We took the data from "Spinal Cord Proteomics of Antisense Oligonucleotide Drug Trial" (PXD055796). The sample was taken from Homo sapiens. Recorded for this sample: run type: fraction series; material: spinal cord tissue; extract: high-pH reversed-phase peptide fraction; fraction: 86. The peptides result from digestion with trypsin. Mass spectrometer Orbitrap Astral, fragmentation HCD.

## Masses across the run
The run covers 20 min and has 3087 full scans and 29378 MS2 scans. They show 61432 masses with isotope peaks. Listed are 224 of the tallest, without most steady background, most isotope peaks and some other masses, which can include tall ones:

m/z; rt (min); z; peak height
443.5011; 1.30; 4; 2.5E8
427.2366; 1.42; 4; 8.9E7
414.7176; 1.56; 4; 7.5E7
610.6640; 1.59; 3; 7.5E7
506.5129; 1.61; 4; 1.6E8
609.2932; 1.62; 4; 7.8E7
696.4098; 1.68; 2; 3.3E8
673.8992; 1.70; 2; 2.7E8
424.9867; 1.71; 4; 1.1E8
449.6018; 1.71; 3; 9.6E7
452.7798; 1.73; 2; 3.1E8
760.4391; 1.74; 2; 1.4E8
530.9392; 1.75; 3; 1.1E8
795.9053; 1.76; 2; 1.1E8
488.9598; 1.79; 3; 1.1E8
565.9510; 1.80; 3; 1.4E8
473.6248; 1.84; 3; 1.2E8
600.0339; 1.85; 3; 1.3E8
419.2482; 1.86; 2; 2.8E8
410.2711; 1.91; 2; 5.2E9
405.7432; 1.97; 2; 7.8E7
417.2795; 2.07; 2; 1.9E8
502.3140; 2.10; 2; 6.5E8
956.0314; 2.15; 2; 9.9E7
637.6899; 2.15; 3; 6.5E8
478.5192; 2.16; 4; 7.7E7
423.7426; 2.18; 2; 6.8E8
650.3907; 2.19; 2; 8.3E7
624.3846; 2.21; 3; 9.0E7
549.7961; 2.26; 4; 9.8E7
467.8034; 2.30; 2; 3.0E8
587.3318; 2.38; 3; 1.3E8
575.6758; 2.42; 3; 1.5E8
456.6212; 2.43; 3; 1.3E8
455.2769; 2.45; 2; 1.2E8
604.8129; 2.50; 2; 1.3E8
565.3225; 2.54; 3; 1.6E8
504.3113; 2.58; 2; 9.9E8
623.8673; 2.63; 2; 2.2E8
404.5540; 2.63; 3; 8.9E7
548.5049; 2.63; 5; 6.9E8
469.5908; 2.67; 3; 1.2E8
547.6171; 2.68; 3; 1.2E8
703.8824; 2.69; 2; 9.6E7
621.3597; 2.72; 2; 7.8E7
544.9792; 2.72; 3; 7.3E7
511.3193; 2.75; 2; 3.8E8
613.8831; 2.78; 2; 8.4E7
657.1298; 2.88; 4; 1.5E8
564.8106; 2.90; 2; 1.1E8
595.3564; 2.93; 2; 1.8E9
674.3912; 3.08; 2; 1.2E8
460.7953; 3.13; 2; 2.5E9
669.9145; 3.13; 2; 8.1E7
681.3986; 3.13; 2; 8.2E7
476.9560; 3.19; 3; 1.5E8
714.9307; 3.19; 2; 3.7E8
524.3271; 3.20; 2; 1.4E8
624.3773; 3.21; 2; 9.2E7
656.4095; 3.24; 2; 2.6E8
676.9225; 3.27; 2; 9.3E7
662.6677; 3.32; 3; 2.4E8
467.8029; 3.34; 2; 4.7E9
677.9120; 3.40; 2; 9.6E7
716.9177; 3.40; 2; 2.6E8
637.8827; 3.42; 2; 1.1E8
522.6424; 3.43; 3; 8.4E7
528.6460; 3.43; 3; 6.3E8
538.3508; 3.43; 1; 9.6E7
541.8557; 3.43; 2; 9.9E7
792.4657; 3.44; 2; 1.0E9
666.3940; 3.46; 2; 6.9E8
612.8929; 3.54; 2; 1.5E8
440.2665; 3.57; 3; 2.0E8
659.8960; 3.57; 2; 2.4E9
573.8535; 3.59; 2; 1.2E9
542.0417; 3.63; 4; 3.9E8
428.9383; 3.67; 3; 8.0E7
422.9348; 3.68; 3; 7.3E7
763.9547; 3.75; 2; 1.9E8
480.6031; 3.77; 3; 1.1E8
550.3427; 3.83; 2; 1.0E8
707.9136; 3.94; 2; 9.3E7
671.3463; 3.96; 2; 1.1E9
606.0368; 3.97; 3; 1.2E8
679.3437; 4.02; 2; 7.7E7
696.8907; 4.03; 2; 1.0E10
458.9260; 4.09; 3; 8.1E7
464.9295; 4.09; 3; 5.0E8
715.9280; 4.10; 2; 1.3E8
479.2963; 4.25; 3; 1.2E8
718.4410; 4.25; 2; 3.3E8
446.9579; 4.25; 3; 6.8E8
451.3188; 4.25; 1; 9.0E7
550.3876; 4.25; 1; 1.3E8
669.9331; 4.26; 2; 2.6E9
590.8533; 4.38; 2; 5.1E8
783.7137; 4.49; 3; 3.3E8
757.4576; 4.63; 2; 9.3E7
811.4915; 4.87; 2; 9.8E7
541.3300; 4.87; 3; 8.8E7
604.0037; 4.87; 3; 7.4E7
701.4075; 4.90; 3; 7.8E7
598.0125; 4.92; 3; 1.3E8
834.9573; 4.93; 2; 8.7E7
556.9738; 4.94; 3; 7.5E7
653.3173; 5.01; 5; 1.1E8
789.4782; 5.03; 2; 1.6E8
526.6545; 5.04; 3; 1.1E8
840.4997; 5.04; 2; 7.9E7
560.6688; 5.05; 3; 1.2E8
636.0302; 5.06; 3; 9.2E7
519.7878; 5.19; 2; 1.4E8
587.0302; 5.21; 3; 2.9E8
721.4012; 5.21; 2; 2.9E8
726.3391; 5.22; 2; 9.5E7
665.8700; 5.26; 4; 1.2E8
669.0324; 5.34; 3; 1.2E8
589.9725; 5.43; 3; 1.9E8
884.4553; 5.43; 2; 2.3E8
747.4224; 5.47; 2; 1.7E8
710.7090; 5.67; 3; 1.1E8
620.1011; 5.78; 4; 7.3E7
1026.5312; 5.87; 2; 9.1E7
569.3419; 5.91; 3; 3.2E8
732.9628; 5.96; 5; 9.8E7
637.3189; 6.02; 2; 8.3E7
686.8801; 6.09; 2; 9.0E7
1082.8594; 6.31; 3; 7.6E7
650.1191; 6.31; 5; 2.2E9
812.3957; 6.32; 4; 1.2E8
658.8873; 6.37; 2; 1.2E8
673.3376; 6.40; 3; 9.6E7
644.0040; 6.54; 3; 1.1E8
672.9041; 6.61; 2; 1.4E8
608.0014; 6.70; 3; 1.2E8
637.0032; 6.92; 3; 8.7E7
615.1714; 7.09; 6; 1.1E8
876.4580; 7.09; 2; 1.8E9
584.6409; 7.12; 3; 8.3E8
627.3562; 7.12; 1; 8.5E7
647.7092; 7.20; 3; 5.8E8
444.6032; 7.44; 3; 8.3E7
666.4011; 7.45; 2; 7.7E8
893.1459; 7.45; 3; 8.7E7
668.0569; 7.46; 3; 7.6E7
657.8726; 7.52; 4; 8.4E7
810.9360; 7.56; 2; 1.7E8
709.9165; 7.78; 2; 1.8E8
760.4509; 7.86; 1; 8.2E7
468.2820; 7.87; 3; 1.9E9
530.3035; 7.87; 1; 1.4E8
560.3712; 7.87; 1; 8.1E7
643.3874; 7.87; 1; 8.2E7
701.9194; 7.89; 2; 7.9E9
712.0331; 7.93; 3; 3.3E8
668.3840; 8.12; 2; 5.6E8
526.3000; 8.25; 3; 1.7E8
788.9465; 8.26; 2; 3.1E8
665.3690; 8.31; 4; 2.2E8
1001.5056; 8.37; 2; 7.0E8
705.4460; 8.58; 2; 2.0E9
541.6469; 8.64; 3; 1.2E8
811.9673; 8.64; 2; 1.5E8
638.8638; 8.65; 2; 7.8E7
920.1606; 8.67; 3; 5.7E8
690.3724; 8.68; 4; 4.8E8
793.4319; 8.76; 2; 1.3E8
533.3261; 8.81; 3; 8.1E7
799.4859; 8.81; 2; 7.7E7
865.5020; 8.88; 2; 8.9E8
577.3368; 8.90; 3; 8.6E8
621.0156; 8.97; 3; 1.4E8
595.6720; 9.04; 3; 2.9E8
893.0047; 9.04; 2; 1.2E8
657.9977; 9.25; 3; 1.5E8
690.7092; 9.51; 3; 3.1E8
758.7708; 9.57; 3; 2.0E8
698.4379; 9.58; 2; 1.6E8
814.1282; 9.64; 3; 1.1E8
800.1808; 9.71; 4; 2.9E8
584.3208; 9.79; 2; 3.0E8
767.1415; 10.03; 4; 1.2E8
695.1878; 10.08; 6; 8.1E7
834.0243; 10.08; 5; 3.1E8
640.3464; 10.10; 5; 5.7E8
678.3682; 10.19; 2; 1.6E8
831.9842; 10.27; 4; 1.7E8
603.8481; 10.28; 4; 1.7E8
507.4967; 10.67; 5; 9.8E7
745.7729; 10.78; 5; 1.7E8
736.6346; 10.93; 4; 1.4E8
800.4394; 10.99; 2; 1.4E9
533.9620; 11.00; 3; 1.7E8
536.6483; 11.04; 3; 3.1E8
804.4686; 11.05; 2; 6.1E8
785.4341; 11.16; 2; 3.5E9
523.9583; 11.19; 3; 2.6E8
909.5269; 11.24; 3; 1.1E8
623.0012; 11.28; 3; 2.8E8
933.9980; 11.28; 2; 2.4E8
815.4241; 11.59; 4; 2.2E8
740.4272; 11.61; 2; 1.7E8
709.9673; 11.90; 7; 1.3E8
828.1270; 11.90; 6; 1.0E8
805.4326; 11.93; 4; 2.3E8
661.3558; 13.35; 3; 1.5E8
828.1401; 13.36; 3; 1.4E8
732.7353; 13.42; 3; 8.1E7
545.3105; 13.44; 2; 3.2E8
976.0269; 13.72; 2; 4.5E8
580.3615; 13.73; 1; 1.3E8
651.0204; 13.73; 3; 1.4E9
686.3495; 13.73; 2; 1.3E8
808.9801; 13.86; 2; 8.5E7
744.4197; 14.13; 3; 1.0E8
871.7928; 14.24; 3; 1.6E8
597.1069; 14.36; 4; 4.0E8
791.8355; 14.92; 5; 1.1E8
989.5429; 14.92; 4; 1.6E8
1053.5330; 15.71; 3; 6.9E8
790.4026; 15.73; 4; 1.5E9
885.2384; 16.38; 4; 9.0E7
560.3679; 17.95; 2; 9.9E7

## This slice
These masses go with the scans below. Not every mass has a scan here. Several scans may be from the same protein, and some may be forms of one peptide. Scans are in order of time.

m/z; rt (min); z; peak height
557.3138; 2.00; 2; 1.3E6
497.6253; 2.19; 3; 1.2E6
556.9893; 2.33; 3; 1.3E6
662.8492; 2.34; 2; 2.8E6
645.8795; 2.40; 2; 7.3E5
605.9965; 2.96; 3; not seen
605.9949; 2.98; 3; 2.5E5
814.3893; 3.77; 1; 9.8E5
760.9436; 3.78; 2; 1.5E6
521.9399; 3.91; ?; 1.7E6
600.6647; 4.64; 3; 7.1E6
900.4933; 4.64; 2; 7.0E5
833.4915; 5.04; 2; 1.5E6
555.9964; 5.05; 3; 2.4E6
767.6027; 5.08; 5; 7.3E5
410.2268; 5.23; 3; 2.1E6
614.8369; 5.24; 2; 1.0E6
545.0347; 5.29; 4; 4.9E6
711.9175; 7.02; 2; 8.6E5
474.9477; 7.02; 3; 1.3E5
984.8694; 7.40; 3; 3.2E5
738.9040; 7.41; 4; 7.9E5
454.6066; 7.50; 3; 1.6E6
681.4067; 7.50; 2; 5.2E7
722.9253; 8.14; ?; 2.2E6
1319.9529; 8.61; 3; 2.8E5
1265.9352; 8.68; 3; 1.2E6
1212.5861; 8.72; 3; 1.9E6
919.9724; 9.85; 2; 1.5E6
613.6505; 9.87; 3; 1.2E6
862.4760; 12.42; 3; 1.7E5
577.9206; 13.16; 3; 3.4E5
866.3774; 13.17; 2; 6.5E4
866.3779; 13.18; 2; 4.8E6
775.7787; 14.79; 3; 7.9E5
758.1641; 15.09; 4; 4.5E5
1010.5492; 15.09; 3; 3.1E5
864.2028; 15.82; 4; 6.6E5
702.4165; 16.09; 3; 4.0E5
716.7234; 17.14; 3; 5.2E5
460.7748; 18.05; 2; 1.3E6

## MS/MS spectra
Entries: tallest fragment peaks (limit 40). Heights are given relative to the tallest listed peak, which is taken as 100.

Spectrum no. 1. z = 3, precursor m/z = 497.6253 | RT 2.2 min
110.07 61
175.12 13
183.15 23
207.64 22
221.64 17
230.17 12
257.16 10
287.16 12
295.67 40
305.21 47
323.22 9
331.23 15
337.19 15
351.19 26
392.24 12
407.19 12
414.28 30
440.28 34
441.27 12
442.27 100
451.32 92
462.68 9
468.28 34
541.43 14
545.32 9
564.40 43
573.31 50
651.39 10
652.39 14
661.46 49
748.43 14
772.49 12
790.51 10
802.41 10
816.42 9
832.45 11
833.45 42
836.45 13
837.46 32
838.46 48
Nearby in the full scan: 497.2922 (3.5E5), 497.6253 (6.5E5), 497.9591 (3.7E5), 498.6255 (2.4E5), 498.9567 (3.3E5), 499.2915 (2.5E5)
Leading candidate: (+304.21)-HMQEPLK(+304.21) (0.99)
From: Microtubule-associated protein 1A (MAP1A, P78559)
Annotation:
ion	m/z
y1	451.32
y2	564.40
y3	661.46
y3++	331.23
y4	790.51
b1	442.27
b1++	221.64
b2	573.31
b2++	287.16
b3++	351.19
y4-H2O	772.49
b4-NH3++	407.19
a1	414.28
a2	545.32
Imm-H	110.07
tag ion	305.21

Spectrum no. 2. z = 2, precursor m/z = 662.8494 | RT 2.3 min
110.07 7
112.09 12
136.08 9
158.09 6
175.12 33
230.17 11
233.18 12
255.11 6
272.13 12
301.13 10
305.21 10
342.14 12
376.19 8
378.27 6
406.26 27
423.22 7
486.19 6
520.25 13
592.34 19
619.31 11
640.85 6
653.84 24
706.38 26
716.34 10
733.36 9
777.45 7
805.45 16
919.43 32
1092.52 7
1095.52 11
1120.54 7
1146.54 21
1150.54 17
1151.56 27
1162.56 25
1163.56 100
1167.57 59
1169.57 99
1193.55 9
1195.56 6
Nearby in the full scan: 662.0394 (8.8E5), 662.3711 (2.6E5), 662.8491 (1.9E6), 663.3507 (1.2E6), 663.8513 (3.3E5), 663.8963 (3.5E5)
Leading candidate: (+304.21)-TWNVGSSNR (0.99)
From: Phosphatidylinositol 3-kinase regulatory subunit alpha (PIK3R1, P27986)
Annotation:
ion	m/z
y1	175.12
y3	376.19
y5	520.25
y6	619.31
y7	733.36
y8	919.43
b1	406.26
b2	592.34
b3	706.38
b4	805.45
y1-NH3	158.09
y2-NH3	272.13
a1	378.27
a4	777.45
precursor-H2O++	653.84
Imm-R-NH3	112.09
tag ion	305.21

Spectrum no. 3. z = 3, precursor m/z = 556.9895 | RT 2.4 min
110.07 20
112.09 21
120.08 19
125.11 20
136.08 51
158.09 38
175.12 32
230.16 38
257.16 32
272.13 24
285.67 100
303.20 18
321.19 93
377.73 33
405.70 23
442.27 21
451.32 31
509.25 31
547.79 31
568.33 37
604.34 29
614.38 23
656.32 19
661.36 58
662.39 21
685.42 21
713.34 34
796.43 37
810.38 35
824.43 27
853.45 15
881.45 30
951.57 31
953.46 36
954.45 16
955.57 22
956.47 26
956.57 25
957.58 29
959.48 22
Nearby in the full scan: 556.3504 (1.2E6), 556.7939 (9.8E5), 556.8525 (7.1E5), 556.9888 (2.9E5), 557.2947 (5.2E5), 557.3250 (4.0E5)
Leading candidate: (+304.21)-AHGALTEAYK(+304.21) (0.95)
From: Intraflagellar transport protein 140 homolog (IFT140, Q96RY7)
Annotation:
ion	m/z
y1	451.32
y2	614.38
y3	685.42
b2++	257.16
b3++	285.67
b4++	321.19
b5++	377.73
Imm-H	110.07
Imm-Y	136.08

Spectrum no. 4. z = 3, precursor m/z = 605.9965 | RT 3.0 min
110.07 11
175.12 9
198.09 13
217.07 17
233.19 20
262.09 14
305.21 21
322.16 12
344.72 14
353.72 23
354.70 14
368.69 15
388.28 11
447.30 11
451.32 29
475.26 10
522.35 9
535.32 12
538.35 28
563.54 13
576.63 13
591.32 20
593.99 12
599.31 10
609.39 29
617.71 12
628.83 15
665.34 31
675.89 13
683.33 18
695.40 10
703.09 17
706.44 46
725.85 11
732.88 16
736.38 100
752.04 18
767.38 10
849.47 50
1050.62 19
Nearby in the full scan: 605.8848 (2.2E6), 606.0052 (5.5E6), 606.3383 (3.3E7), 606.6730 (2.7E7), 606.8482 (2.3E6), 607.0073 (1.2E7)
Leading candidate: (+304.21)-SADSAIM(+15.99)NPASK(+304.21) (0.99)
From: Clathrin heavy chain 1 (CLTC, Q00610)
Annotation:
ion	m/z
y1	451.32
y2	538.35
y3	609.39
y4	706.44
y4++	353.72
b4	665.34
b5	736.38
b6	849.47
y4-H2O++	344.72
y6-H2O++	475.26
internal M(+15.99)N	262.09
tag ion	305.21

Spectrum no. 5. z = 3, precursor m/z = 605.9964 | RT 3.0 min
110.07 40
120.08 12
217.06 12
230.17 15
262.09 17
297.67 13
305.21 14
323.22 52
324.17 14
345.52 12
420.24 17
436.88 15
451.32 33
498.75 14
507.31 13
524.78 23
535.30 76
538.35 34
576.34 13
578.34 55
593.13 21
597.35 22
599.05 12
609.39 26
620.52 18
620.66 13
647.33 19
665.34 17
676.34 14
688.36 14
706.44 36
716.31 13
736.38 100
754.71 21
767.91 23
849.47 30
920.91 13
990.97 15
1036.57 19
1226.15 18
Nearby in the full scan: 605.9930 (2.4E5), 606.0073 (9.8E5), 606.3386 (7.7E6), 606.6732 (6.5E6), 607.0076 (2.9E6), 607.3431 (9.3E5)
The same precursor as scan 4 and at about the same time. The peaks in common include that scan's b4, b5, b6, y1, y2, y3 and y4.
Leading candidate: (+304.21)-SADSAIM(+15.99)NPASK(+304.21) (0.99)
From: Clathrin heavy chain 1 (CLTC, Q00610)
Annotation:
ion	m/z
y1	451.32
y2	538.35
y3	609.39
y4	706.44
b4	665.34
b5	736.38
b6	849.47
b4-H2O	647.33
tag ion	305.21

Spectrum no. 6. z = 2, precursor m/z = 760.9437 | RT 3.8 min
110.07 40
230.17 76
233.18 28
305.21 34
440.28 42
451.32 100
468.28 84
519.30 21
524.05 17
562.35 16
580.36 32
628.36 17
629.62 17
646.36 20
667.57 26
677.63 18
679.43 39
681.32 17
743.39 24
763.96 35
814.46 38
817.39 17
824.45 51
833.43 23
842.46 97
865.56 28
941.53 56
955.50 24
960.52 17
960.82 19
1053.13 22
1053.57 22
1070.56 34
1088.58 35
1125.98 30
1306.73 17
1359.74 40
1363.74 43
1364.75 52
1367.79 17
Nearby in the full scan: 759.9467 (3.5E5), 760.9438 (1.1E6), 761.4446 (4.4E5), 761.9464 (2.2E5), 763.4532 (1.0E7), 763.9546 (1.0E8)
Leading candidate: (+304.21)-YSTSVVEK(+304.21) (0.99)
From: Rab11 family-interacting protein 5 (RAB11FIP5, Q9BXF6)
Annotation:
ion	m/z
y1	451.32
y2	580.36
y3	679.43
b1	468.28
b4	743.39
b5	842.46
b6	941.53
b7	1070.56
y2-H2O	562.35
b5-H2O	824.45
a1	440.28
a3	628.36
a5	814.46
tag ion	305.21

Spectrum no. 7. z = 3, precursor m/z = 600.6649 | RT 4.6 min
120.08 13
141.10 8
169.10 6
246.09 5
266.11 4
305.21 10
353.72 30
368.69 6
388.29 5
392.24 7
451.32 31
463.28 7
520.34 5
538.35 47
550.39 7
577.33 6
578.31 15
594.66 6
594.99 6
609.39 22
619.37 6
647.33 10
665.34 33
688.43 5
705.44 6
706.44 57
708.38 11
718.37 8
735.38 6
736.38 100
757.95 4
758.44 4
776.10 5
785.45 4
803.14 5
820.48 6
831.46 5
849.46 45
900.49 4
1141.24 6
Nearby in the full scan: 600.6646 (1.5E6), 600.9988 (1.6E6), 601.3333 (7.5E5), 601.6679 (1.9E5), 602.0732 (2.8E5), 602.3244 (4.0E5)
Against scan 5, this peptide measures about 15.99 Da lighter. Shared peaks include that scan's b4, b5, b6, y1, y2, y3 and y4.
Leading candidate: (+304.21)-SADSAIMNPASK(+304.21) (0.99)
From: Clathrin heavy chain 1 (CLTC, Q00610)
Annotation:
ion	m/z
y1	451.32
y2	538.35
y3	609.39
y4	706.44
y4++	353.72
y5	820.48
b1	392.24
b2	463.28
b3	578.31
b4	665.34
b5	736.38
b6	849.46
y2-H2O	520.34
y4-H2O	688.43
b4-H2O	647.33
b5-H2O	718.37
a5	708.38
precursor-H2O+++	594.66
precursor-NH3+++	594.99
precursor++	900.49
internal PA-CO	141.10
internal PA	169.10
internal MN	246.09
tag ion	305.21

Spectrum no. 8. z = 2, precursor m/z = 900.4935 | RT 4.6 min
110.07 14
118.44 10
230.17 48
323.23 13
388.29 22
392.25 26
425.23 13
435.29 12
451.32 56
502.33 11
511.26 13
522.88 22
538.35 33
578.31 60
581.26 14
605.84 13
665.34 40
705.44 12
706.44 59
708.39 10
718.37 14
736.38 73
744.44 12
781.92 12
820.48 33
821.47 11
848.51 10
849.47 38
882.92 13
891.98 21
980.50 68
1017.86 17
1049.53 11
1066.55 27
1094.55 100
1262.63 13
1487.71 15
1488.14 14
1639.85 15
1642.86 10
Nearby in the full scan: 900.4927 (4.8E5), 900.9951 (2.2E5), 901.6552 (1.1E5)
The same neutral mass as scan 7, in a different charge state and at about the same time. Shared peaks include that scan's b3, b4, b5, b6, y1, y2, y4 and y5.
Leading candidate: (+304.21)-SADSAIMNPASK(+304.21) (0.99)
From: Clathrin heavy chain 1 (CLTC, Q00610)
Annotation:
ion	m/z
y1	451.32
y2	538.35
y4	706.44
y5	820.48
b1	392.25
b3	578.31
b4	665.34
b5	736.38
b6	849.47
b7	980.50
b8	1094.55
b10	1262.63
b5-H2O	718.37
a2	435.29
a6	821.47
a8	1066.55
precursor-NH3++	891.98

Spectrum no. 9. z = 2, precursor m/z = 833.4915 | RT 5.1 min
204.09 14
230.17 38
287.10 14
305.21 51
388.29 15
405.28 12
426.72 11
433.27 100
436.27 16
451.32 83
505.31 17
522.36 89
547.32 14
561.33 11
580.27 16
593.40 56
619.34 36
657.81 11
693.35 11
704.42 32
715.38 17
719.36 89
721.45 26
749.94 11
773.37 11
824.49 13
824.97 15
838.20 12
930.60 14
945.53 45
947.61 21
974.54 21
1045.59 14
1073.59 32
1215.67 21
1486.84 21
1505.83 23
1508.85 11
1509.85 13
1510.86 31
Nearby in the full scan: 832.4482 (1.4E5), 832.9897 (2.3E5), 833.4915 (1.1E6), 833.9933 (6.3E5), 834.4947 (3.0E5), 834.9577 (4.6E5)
Leading candidate: (+304.21)-QNGDLLQAAK(+304.21) (0.99)
From: Interferon-induced protein with tetratricopeptide repeats 3 (IFIT3, O14879)
Annotation:
ion	m/z
y1	451.32
y2	522.36
y3	593.40
y4	721.45
y6	947.61
b1	433.27
b2	547.32
b4	719.36
b6	945.53
b7	1073.59
b9	1215.67
y4-NH3	704.42
y6-NH3	930.60
a1	405.28
a7	1045.59
precursor-H2O++	824.49
precursor-NH3++	824.97
internal NGD	287.10
tag ion	305.21

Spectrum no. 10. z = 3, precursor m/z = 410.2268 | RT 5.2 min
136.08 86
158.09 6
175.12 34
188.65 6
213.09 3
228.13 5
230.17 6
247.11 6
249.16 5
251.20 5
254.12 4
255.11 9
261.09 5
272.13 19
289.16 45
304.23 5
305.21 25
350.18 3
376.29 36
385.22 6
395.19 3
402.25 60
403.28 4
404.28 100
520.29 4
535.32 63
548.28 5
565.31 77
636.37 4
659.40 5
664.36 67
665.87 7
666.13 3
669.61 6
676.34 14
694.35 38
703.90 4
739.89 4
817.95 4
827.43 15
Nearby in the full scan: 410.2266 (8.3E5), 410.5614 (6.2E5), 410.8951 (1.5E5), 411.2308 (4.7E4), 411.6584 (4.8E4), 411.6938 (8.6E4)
Leading candidate: (+304.21)-VMEYINR (0.99)
From: Clathrin heavy chain 1 (CLTC, Q00610)
Annotation:
ion	m/z
y1	175.12
y2	289.16
y3	402.25
y4	565.31
y5	694.35
b1	404.28
b2	535.32
b3	664.36
b4	827.43
y1-NH3	158.09
y2-NH3	272.13
y3-NH3	385.22
y4-NH3	548.28
y5-H2O	676.34
a1	376.29
a3	636.37
internal IN	228.13
internal ME	261.09
Imm-Y	136.08
tag ion	305.21

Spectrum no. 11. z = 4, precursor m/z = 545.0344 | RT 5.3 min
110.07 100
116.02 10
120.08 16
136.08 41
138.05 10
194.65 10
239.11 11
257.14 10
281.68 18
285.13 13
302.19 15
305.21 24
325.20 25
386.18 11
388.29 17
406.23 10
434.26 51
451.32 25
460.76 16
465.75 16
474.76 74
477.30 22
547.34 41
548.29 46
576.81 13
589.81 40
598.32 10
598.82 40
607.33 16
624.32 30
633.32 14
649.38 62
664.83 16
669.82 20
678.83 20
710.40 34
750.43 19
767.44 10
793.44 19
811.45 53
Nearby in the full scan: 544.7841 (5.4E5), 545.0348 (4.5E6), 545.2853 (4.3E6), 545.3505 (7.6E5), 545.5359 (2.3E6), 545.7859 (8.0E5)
Leading candidate: (+304.21)-EIYTHFTC(+57.02)ATDT(-18.01)K(+304.21) (0.45); alternatively (+304.21)-EIYTHFTC(+57.02)ATD(-18.01)TK(+304.21) (0.40)
From: Guanine nucleotide-binding protein G(i) subunit alpha-2 (GNAI2, P04899) (or a close relative)
Annotation, assuming the first:
ion	m/z
y1	451.32
y3	649.38
y3++	325.20
y4	750.43
b1	434.26
b2	547.34
b3	710.40
b4	811.45
b5++	474.76
b6++	548.29
b7++	598.82
b8++	678.83
b4-H2O	793.44
b5-H2O++	465.75
b7-H2O++	589.81
b8-H2O++	669.82
internal TH	239.11
internal HF-CO	257.14
internal HF	285.13
internal THF	386.18
Imm-H	110.07
Imm-F	120.08
Imm-Y	136.08
tag ion	305.21

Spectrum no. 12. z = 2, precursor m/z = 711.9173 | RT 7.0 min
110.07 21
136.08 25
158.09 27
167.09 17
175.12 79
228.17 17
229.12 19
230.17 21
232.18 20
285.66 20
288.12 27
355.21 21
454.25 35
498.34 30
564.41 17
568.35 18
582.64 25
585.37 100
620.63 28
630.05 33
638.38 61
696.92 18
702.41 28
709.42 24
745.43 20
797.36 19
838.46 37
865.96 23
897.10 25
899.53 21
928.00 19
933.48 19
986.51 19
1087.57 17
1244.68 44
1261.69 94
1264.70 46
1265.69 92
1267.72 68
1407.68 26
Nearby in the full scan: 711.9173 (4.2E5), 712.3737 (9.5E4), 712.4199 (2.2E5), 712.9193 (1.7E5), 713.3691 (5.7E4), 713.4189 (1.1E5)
Leading candidate: (+304.21)-GYIAESPILR (0.99)
From: Nicotinamide/nicotinic acid mononucleotide adenylyltransferase 3 (NMNAT3, Q96T66)
Annotation:
ion	m/z
y1	175.12
y4	498.34
y5	585.37
b3	638.38
b4	709.42
b5	838.46
y1-NH3	158.09
y5-NH3	568.35
internal AES	288.12
Imm-Y	136.08

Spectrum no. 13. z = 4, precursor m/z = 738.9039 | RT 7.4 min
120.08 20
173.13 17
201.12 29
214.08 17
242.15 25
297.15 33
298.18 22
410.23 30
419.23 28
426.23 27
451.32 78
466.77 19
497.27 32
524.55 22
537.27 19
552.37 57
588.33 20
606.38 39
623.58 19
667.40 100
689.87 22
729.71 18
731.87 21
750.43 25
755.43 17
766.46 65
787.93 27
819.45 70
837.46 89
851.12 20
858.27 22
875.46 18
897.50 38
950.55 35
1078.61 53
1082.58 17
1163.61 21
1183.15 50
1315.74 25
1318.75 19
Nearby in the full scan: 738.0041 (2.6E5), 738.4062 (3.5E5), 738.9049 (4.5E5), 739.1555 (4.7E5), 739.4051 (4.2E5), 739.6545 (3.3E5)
Leading candidate: (+304.21)-TVTSGSIQPVTQAPQAGQMVDTK(+304.21) (0.99)
From: Rab11 family-interacting protein 5 (RAB11FIP5, Q9BXF6)
Annotation:
ion	m/z
y1	451.32
y2	552.37
y3	667.40
y4	766.46
y5	897.50
y7	1082.58
y10++	689.87
b3	606.38
b5	750.43
b6	837.46
b7	950.55
b8	1078.61
b6-H2O	819.45
internal VT-CO	173.13
internal VT	201.12
internal IQ	242.15
internal QAP	297.15
internal PVT	298.18
internal SIQP	426.23
internal PVTQA	497.27

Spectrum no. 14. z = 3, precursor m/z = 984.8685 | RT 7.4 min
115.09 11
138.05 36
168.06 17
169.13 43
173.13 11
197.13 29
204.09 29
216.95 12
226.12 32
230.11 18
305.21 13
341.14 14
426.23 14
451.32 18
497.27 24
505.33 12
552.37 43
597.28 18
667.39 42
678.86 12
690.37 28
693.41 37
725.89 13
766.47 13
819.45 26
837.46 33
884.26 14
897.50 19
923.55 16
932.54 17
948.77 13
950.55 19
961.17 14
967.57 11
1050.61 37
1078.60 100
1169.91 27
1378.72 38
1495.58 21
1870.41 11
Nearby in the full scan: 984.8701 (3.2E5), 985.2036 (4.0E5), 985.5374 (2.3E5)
The same neutral mass as scan 13, at another charge and at about the same time. Shared peaks include that scan's b6, b7, b8, y1, y2, y3, y4 and y5.
Leading candidate: (+304.21)-TVTSGSIQPVTQAPQAGQMVDTK(+304.21) (0.99)
From: Rab11 family-interacting protein 5 (RAB11FIP5, Q9BXF6)
Annotation:
ion	m/z
y1	451.32
y2	552.37
y3	667.39
y4	766.47
y5	897.50
y10	1378.72
b2	505.33
b4	693.41
b6	837.46
b7	950.55
b8	1078.60
b6-H2O	819.45
b7-H2O	932.54
a8	1050.61
internal PV-CO	169.13
internal PV	197.13
internal QP	226.12
internal TQ	230.11
internal SIQP	426.23
internal PVTQA	497.27
tag ion	305.21

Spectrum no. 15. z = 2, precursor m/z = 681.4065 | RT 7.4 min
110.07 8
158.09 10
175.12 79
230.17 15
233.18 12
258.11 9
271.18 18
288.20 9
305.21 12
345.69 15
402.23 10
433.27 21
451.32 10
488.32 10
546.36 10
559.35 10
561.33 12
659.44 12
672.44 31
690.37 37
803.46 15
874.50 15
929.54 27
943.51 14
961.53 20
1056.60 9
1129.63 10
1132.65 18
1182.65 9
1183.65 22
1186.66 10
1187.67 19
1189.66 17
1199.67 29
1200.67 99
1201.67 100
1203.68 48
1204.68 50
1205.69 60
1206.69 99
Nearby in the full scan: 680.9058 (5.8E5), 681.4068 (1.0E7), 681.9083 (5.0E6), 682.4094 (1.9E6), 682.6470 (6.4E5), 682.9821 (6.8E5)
Leading candidate: (+304.21)-QQELASLLR (0.99)
From: Pre-B-cell leukemia transcription factor-interacting protein 1 (PBXIP1, Q96AQ6)
Annotation:
ion	m/z
y1	175.12
y2	288.20
y4	488.32
y5	559.35
y6	672.44
y8	929.54
b1	433.27
b2	561.33
b3	690.37
b4	803.46
b5	874.50
b6	961.53
y1-NH3	158.09
y2-NH3	271.18
b6-H2O	943.51
b7-H2O	1056.60
tag ion	305.21

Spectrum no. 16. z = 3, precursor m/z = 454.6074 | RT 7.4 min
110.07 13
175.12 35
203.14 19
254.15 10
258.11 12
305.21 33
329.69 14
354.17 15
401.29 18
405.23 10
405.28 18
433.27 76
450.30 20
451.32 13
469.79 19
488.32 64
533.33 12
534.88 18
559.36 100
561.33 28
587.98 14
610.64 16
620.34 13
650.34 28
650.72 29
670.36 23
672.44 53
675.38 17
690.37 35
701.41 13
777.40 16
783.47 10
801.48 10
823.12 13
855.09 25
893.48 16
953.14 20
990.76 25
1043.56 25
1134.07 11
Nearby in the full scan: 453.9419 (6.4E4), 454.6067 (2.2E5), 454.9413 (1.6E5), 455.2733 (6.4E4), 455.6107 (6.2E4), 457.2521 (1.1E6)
Same neutral mass as scan 15, in a different charge state and at about the same time. Shared peaks include scan 15's b1, b2, b3, y1, y4, y5 and y6.
Leading candidate: (+304.21)-QQELASLLR (0.99)
From: Pre-B-cell leukemia transcription factor-interacting protein 1 (PBXIP1, Q96AQ6)
Annotation:
ion	m/z
y1	175.12
y3	401.29
y4	488.32
y5	559.36
y6	672.44
y7	801.48
b1	433.27
b2	561.33
b3	690.37
y7-H2O	783.47
a1	405.28
a2	533.33
internal QE	258.11
tag ion	305.21

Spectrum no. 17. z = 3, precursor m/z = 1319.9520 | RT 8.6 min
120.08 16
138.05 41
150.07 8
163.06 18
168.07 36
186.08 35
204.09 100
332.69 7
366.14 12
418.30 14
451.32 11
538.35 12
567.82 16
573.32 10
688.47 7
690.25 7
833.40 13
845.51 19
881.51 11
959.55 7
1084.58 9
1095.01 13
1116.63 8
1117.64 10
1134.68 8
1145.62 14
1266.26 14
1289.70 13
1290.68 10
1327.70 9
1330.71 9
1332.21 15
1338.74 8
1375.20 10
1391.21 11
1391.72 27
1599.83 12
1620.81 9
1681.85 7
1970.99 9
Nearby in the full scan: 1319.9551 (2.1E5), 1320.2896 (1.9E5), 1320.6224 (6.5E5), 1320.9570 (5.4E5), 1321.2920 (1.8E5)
Leading candidate: no confident match

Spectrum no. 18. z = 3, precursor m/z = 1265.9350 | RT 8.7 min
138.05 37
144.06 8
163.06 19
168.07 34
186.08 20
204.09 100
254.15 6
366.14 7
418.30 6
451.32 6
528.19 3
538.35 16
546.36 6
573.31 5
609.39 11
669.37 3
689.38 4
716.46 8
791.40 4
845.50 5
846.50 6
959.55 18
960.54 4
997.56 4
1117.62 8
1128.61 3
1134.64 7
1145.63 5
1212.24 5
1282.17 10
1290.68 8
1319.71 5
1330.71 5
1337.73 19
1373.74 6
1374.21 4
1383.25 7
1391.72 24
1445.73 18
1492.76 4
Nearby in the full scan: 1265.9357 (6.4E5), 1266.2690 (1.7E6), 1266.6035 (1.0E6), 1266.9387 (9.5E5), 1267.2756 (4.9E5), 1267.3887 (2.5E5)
Leading candidate: unknown

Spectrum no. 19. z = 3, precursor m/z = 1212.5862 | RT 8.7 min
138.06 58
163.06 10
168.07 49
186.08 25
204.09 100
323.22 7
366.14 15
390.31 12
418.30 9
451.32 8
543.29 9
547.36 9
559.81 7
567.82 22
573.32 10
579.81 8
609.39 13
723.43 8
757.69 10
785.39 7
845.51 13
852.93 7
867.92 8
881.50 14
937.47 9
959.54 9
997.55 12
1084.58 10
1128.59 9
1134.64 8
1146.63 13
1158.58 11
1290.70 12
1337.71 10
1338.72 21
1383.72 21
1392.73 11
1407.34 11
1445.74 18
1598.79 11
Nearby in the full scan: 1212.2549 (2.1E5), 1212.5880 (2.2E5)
Leading candidate: no reliable match

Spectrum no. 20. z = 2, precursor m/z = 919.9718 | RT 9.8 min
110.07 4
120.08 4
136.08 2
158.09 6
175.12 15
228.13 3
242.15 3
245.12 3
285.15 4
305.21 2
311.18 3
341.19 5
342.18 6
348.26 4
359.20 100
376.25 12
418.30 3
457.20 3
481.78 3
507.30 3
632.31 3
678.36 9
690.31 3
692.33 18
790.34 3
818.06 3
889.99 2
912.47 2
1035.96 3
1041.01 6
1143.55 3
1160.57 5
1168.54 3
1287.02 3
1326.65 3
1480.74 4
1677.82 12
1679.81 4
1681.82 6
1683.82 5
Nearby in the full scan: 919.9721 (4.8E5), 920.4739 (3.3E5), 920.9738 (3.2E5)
Leading candidate: (+304.21)-AMGNLQIDFADPSR (0.90)
From: Guanine nucleotide-binding protein G(i) subunit alpha-2 (GNAI2, P04899)
Annotation:
ion	m/z
y1	175.12
y3	359.20
y6	692.33
b1	376.25
b2	507.30
b4	678.36
b11	1480.74
y1-NH3	158.09
y2-NH3	245.12
y3-H2O	341.19
y3-NH3	342.18
y4-NH3	457.20
y7-NH3	790.34
a1	348.26
internal NL	228.13
internal LQ	242.15
internal GNL	285.15
Imm-F	120.08
tag ion	305.21

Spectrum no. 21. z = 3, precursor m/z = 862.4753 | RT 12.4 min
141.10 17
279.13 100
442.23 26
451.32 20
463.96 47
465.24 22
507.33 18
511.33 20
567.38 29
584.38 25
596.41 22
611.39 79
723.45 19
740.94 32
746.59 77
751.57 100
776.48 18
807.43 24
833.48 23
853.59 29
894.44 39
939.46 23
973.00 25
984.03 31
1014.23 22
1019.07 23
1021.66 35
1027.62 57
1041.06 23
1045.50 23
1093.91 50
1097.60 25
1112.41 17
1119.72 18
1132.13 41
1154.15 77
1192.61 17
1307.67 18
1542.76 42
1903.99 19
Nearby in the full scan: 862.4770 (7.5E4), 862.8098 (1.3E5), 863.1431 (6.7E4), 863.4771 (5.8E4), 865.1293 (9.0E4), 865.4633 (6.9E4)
Leading candidate: (+304.21)-K(+304.21)GQVLSVC(+57.02)VEEENIIPY (0.90)
From: Clathrin heavy chain 1 (CLTC, Q00610)
Annotation:
ion	m/z
y2	279.13
b4	1021.66
b4++	511.33
b6++	611.39
b8++	740.94
b12++	984.03
b13++	1041.06
b14++	1097.60
b15++	1154.15

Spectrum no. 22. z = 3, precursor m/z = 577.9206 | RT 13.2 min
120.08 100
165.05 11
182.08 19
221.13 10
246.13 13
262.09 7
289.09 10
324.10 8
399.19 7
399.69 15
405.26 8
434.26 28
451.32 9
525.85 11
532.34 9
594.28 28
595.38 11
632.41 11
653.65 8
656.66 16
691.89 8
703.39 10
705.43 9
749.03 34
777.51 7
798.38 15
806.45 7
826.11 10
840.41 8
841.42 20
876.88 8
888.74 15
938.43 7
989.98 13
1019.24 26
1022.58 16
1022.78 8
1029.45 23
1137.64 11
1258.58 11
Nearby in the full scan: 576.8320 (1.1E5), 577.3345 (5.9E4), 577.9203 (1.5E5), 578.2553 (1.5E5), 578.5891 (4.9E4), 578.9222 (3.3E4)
Leading candidate: (+304.21)-EC(+57.02)FGAC(+57.02)LFTC(+57.02)Y (0.99)
From: Clathrin heavy chain 1 (CLTC, Q00610)
Annotation:
ion	m/z
y1	182.08
b1	434.26
b2	594.28
b4	798.38
b6	1029.45
y2-H2O	324.10
internal GAC(+57.02)	289.09
Imm-F	120.08

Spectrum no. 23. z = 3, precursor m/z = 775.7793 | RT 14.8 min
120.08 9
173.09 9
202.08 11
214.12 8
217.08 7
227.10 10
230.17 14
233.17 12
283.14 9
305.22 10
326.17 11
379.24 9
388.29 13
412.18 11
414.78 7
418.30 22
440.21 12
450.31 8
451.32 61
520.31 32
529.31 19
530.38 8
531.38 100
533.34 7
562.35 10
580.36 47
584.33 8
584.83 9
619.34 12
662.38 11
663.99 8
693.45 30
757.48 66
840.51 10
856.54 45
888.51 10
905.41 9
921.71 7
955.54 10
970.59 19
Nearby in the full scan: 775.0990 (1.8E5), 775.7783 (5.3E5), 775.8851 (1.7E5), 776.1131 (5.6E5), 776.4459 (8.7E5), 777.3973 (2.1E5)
Leading candidate: (+304.21)-LLPEVNSEAIDFLEK(+304.21) (0.99)
From: Mitogen-activated protein kinase 4 (MAPK4, P31152)
Annotation:
ion	m/z
y1	451.32
y2	580.36
y3	693.45
y4	840.51
y5	955.54
b1	418.30
b2	531.38
b4	757.48
b5	856.54
b6	970.59
y2-H2O	562.35
internal NS	202.08
internal VN	214.12
internal SE	217.08
internal PE	227.10
internal PEV	326.17
internal PEVN	440.21
Imm-F	120.08
tag ion	305.22

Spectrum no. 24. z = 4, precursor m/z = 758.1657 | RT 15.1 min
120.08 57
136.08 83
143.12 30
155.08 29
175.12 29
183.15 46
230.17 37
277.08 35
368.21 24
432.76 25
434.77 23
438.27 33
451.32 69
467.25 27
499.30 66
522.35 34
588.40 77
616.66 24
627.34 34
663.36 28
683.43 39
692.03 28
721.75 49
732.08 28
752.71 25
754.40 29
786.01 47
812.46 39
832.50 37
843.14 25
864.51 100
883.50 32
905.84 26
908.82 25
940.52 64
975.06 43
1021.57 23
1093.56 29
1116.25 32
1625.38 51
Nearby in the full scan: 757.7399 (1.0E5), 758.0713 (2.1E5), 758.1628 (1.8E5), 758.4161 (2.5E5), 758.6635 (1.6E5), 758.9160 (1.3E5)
Leading candidate: (+304.21)-AIVFEIM(+15.99)EAGEPTGPILGAEALPGGLR with an M+1 precursor (0.85); alternatively other (0.15)
From: Microtubule-associated protein 1A (MAP1A, P78559)
Annotation:
ion	m/z
y1	175.12
y5	499.30
y8	812.46
y9	883.50
y10	940.52
b3	588.40
b5	864.51
Imm-F	120.08

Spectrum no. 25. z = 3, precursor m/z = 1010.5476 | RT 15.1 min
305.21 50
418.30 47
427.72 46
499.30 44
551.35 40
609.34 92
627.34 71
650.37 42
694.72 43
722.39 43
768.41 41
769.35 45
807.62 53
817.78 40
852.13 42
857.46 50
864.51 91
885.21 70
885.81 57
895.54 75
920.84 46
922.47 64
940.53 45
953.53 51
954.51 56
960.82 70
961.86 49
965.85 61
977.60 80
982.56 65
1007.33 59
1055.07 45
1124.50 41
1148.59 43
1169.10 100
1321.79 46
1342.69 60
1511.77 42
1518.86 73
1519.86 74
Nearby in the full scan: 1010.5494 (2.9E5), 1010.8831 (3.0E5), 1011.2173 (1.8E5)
Leading candidate: (+304.21)-AIVFEIM(+15.99)EAGEPTGPILGAEALPGGLR with an M+1 precursor (0.60); alternatively other (0.40)
From: Microtubule-associated protein 1A (MAP1A, P78559), if the peptide is right
Annotation:
ion	m/z
y5	499.30
y10	940.53
y16	1518.86
b5	864.51
b6	977.60
tag ion	305.21
y16 M+1	1519.86

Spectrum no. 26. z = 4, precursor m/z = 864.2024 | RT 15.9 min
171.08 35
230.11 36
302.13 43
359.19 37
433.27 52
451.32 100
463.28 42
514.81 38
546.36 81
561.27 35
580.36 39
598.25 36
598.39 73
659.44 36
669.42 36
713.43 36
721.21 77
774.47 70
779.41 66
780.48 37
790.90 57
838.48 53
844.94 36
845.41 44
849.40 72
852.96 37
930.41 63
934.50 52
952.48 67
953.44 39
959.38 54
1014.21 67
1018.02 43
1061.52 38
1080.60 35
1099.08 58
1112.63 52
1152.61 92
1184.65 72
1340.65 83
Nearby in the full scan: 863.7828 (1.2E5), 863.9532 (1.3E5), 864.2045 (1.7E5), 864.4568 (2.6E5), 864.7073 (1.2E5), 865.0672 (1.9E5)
Leading candidate: (+304.21)-QLLDC(+57.02)DTPSVDLEMIDVHVLADAFK(+304.21) with an M+1 precursor (0.90)
From: Phosphatidylinositol 3-kinase regulatory subunit alpha (PIK3R1, P27986)
Annotation:
ion	m/z
y1	451.32
y2	598.39
y3	669.42
b1	433.27
b2	546.36
b3	659.44
b4	774.47
b5	934.50
y5-NH3	838.48
internal SVD	302.13

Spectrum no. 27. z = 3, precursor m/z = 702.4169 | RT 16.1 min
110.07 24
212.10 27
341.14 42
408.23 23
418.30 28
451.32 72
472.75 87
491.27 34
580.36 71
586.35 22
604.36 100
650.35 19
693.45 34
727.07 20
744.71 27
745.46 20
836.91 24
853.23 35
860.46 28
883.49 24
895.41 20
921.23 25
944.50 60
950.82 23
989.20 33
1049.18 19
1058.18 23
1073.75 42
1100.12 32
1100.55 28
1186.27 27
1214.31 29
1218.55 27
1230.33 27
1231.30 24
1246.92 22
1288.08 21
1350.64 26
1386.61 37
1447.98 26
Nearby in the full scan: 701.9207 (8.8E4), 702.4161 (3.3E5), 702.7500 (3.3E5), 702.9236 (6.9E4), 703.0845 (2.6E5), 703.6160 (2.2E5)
Leading candidate: (+304.21)-ADLPNELIELLEK(+304.21) (0.99)
From: Clathrin heavy chain 1 (CLTC, Q00610) (or a close relative)
Annotation:
ion	m/z
y1	451.32
y2	580.36
y3	693.45
b2	491.27
b3	604.36
b6	944.50
b3-H2O	586.35
internal PNE	341.14

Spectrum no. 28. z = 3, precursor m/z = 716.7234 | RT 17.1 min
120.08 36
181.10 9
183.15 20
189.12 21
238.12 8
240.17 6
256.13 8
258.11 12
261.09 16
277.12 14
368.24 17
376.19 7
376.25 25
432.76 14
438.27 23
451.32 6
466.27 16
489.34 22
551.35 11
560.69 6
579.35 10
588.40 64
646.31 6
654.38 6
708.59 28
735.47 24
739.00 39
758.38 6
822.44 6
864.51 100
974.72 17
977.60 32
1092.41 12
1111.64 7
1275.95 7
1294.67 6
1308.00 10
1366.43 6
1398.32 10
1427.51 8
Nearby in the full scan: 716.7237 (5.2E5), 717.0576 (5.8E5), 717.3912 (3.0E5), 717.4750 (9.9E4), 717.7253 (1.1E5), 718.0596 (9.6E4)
Leading candidate: (+304.21)-AIVFEIMEAGEPTGPILG (0.90)
From: Microtubule-associated protein 1A (MAP1A, P78559)
Annotation:
ion	m/z
y2	189.12
y7	654.38
b1	376.25
b2	489.34
b3	588.40
b4	735.47
b5	864.51
b6	977.60
internal PTG-H2O	238.12
internal PTG	256.13
internal EAG	258.11
internal ME	261.09
internal FE	277.12
internal VFE	376.19
internal PTGPI	466.27
internal PTGPIL	579.35
Imm-F	120.08

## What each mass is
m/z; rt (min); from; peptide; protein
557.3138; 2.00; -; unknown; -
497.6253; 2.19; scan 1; (+304.21)-HMQEPLK(+304.21); MAP1A
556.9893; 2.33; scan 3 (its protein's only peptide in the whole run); (+304.21)-AHGALTEAYK(+304.21); IFT140 (rests on one peptide)
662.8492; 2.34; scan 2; (+304.21)-TWNVGSSNR; PIK3R1
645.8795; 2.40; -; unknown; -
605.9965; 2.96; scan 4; (+304.21)-SADSAIM(+15.99)NPASK(+304.21); CLTC
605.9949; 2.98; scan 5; (+304.21)-SADSAIM(+15.99)NPASK(+304.21); CLTC
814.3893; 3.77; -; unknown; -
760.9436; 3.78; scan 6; (+304.21)-YSTSVVEK(+304.21); RAB11FIP5
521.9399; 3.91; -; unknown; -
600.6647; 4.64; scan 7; (+304.21)-SADSAIMNPASK(+304.21); CLTC
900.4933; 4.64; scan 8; (+304.21)-SADSAIMNPASK(+304.21); CLTC
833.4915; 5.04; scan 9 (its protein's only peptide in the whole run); (+304.21)-QNGDLLQAAK(+304.21); IFIT3 (rests on one peptide)
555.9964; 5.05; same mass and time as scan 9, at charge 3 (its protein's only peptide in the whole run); (+304.21)-QNGDLLQAAK(+304.21); IFIT3 (rests on one peptide)
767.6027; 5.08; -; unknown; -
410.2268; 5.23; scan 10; (+304.21)-VMEYINR; CLTC
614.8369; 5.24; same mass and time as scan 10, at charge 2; (+304.21)-VMEYINR; CLTC
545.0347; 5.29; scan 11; (+304.21)-EIYTHFTC(+57.02)ATDT(-18.01)K(+304.21) (site uncertain); GNAI2 (or a close relative)
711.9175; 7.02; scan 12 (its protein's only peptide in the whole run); (+304.21)-GYIAESPILR; NMNAT3 (rests on one peptide)
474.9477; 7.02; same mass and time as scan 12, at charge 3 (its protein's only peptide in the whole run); (+304.21)-GYIAESPILR; NMNAT3 (rests on one peptide)
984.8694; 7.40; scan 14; (+304.21)-TVTSGSIQPVTQAPQAGQMVDTK(+304.21); RAB11FIP5
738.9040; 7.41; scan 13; (+304.21)-TVTSGSIQPVTQAPQAGQMVDTK(+304.21); RAB11FIP5
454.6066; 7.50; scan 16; (+304.21)-QQELASLLR; PBXIP1
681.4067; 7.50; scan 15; (+304.21)-QQELASLLR; PBXIP1
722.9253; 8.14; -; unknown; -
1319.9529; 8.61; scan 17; unknown; -
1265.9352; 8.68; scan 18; unknown; -
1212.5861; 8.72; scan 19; unknown; -
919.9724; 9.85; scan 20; (+304.21)-AMGNLQIDFADPSR; GNAI2
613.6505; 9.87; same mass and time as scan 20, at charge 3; (+304.21)-AMGNLQIDFADPSR; GNAI2
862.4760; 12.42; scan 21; (+304.21)-K(+304.21)GQVLSVC(+57.02)VEEENIIPY; CLTC
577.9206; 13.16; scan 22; (+304.21)-EC(+57.02)FGAC(+57.02)LFTC(+57.02)Y; CLTC
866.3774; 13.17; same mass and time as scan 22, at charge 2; (+304.21)-EC(+57.02)FGAC(+57.02)LFTC(+57.02)Y; CLTC
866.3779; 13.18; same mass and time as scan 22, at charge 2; (+304.21)-EC(+57.02)FGAC(+57.02)LFTC(+57.02)Y; CLTC
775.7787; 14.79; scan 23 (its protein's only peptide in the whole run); (+304.21)-LLPEVNSEAIDFLEK(+304.21); MAPK4 (rests on one peptide)
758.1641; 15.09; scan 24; (+304.21)-AIVFEIM(+15.99)EAGEPTGPILGAEALPGGLR with an M+1 precursor; MAP1A
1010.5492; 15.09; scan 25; (+304.21)-AIVFEIM(+15.99)EAGEPTGPILGAEALPGGLR with an M+1 precursor (uncertain); MAP1A, if the peptide is right
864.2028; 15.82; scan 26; (+304.21)-QLLDC(+57.02)DTPSVDLEMIDVHVLADAFK(+304.21) with an M+1 precursor; PIK3R1
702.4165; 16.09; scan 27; (+304.21)-ADLPNELIELLEK(+304.21); CLTC (or a close relative)
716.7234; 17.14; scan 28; (+304.21)-AIVFEIMEAGEPTGPILG; MAP1A
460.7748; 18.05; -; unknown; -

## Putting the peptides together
- Scans 1, 24 and 28: 3 peptides of Microtubule-associated protein 1A (MAP1A, P78559). These scans cover residues 684-690 and 1097-1123 of its 2803 residues. Scan 25 may belong here too.
- Scans 2 and 26: 2 peptides of Phosphatidylinositol 3-kinase regulatory subunit alpha (PIK3R1, P27986). These scans cover residues 163-187 and 623-631 of its 724 residues.
- Scans 4, 5, 7, 8, 10, 21, 22 and 27: 5 peptides of Clathrin heavy chain 1 (CLTC, Q00610). These scans cover residues 67-78, 321-337, 998-1010, 1040-1046 and 1564-1574 of its 1675 residues. 1 of the peptides could also come from a close relative.
- Scans 6, 13 and 14: 2 peptides of Rab11 family-interacting protein 5 (RAB11FIP5, Q9BXF6). These scans cover residues 55-62 and 561-583 of its 653 residues.
- Scans 11 and 20: 2 peptides of Guanine nucleotide-binding protein G(i) subunit alpha-2 (GNAI2, P04899). These scans cover residues 87-100 and 319-331 of its 355 residues. 1 of the peptides could also come from a close relative.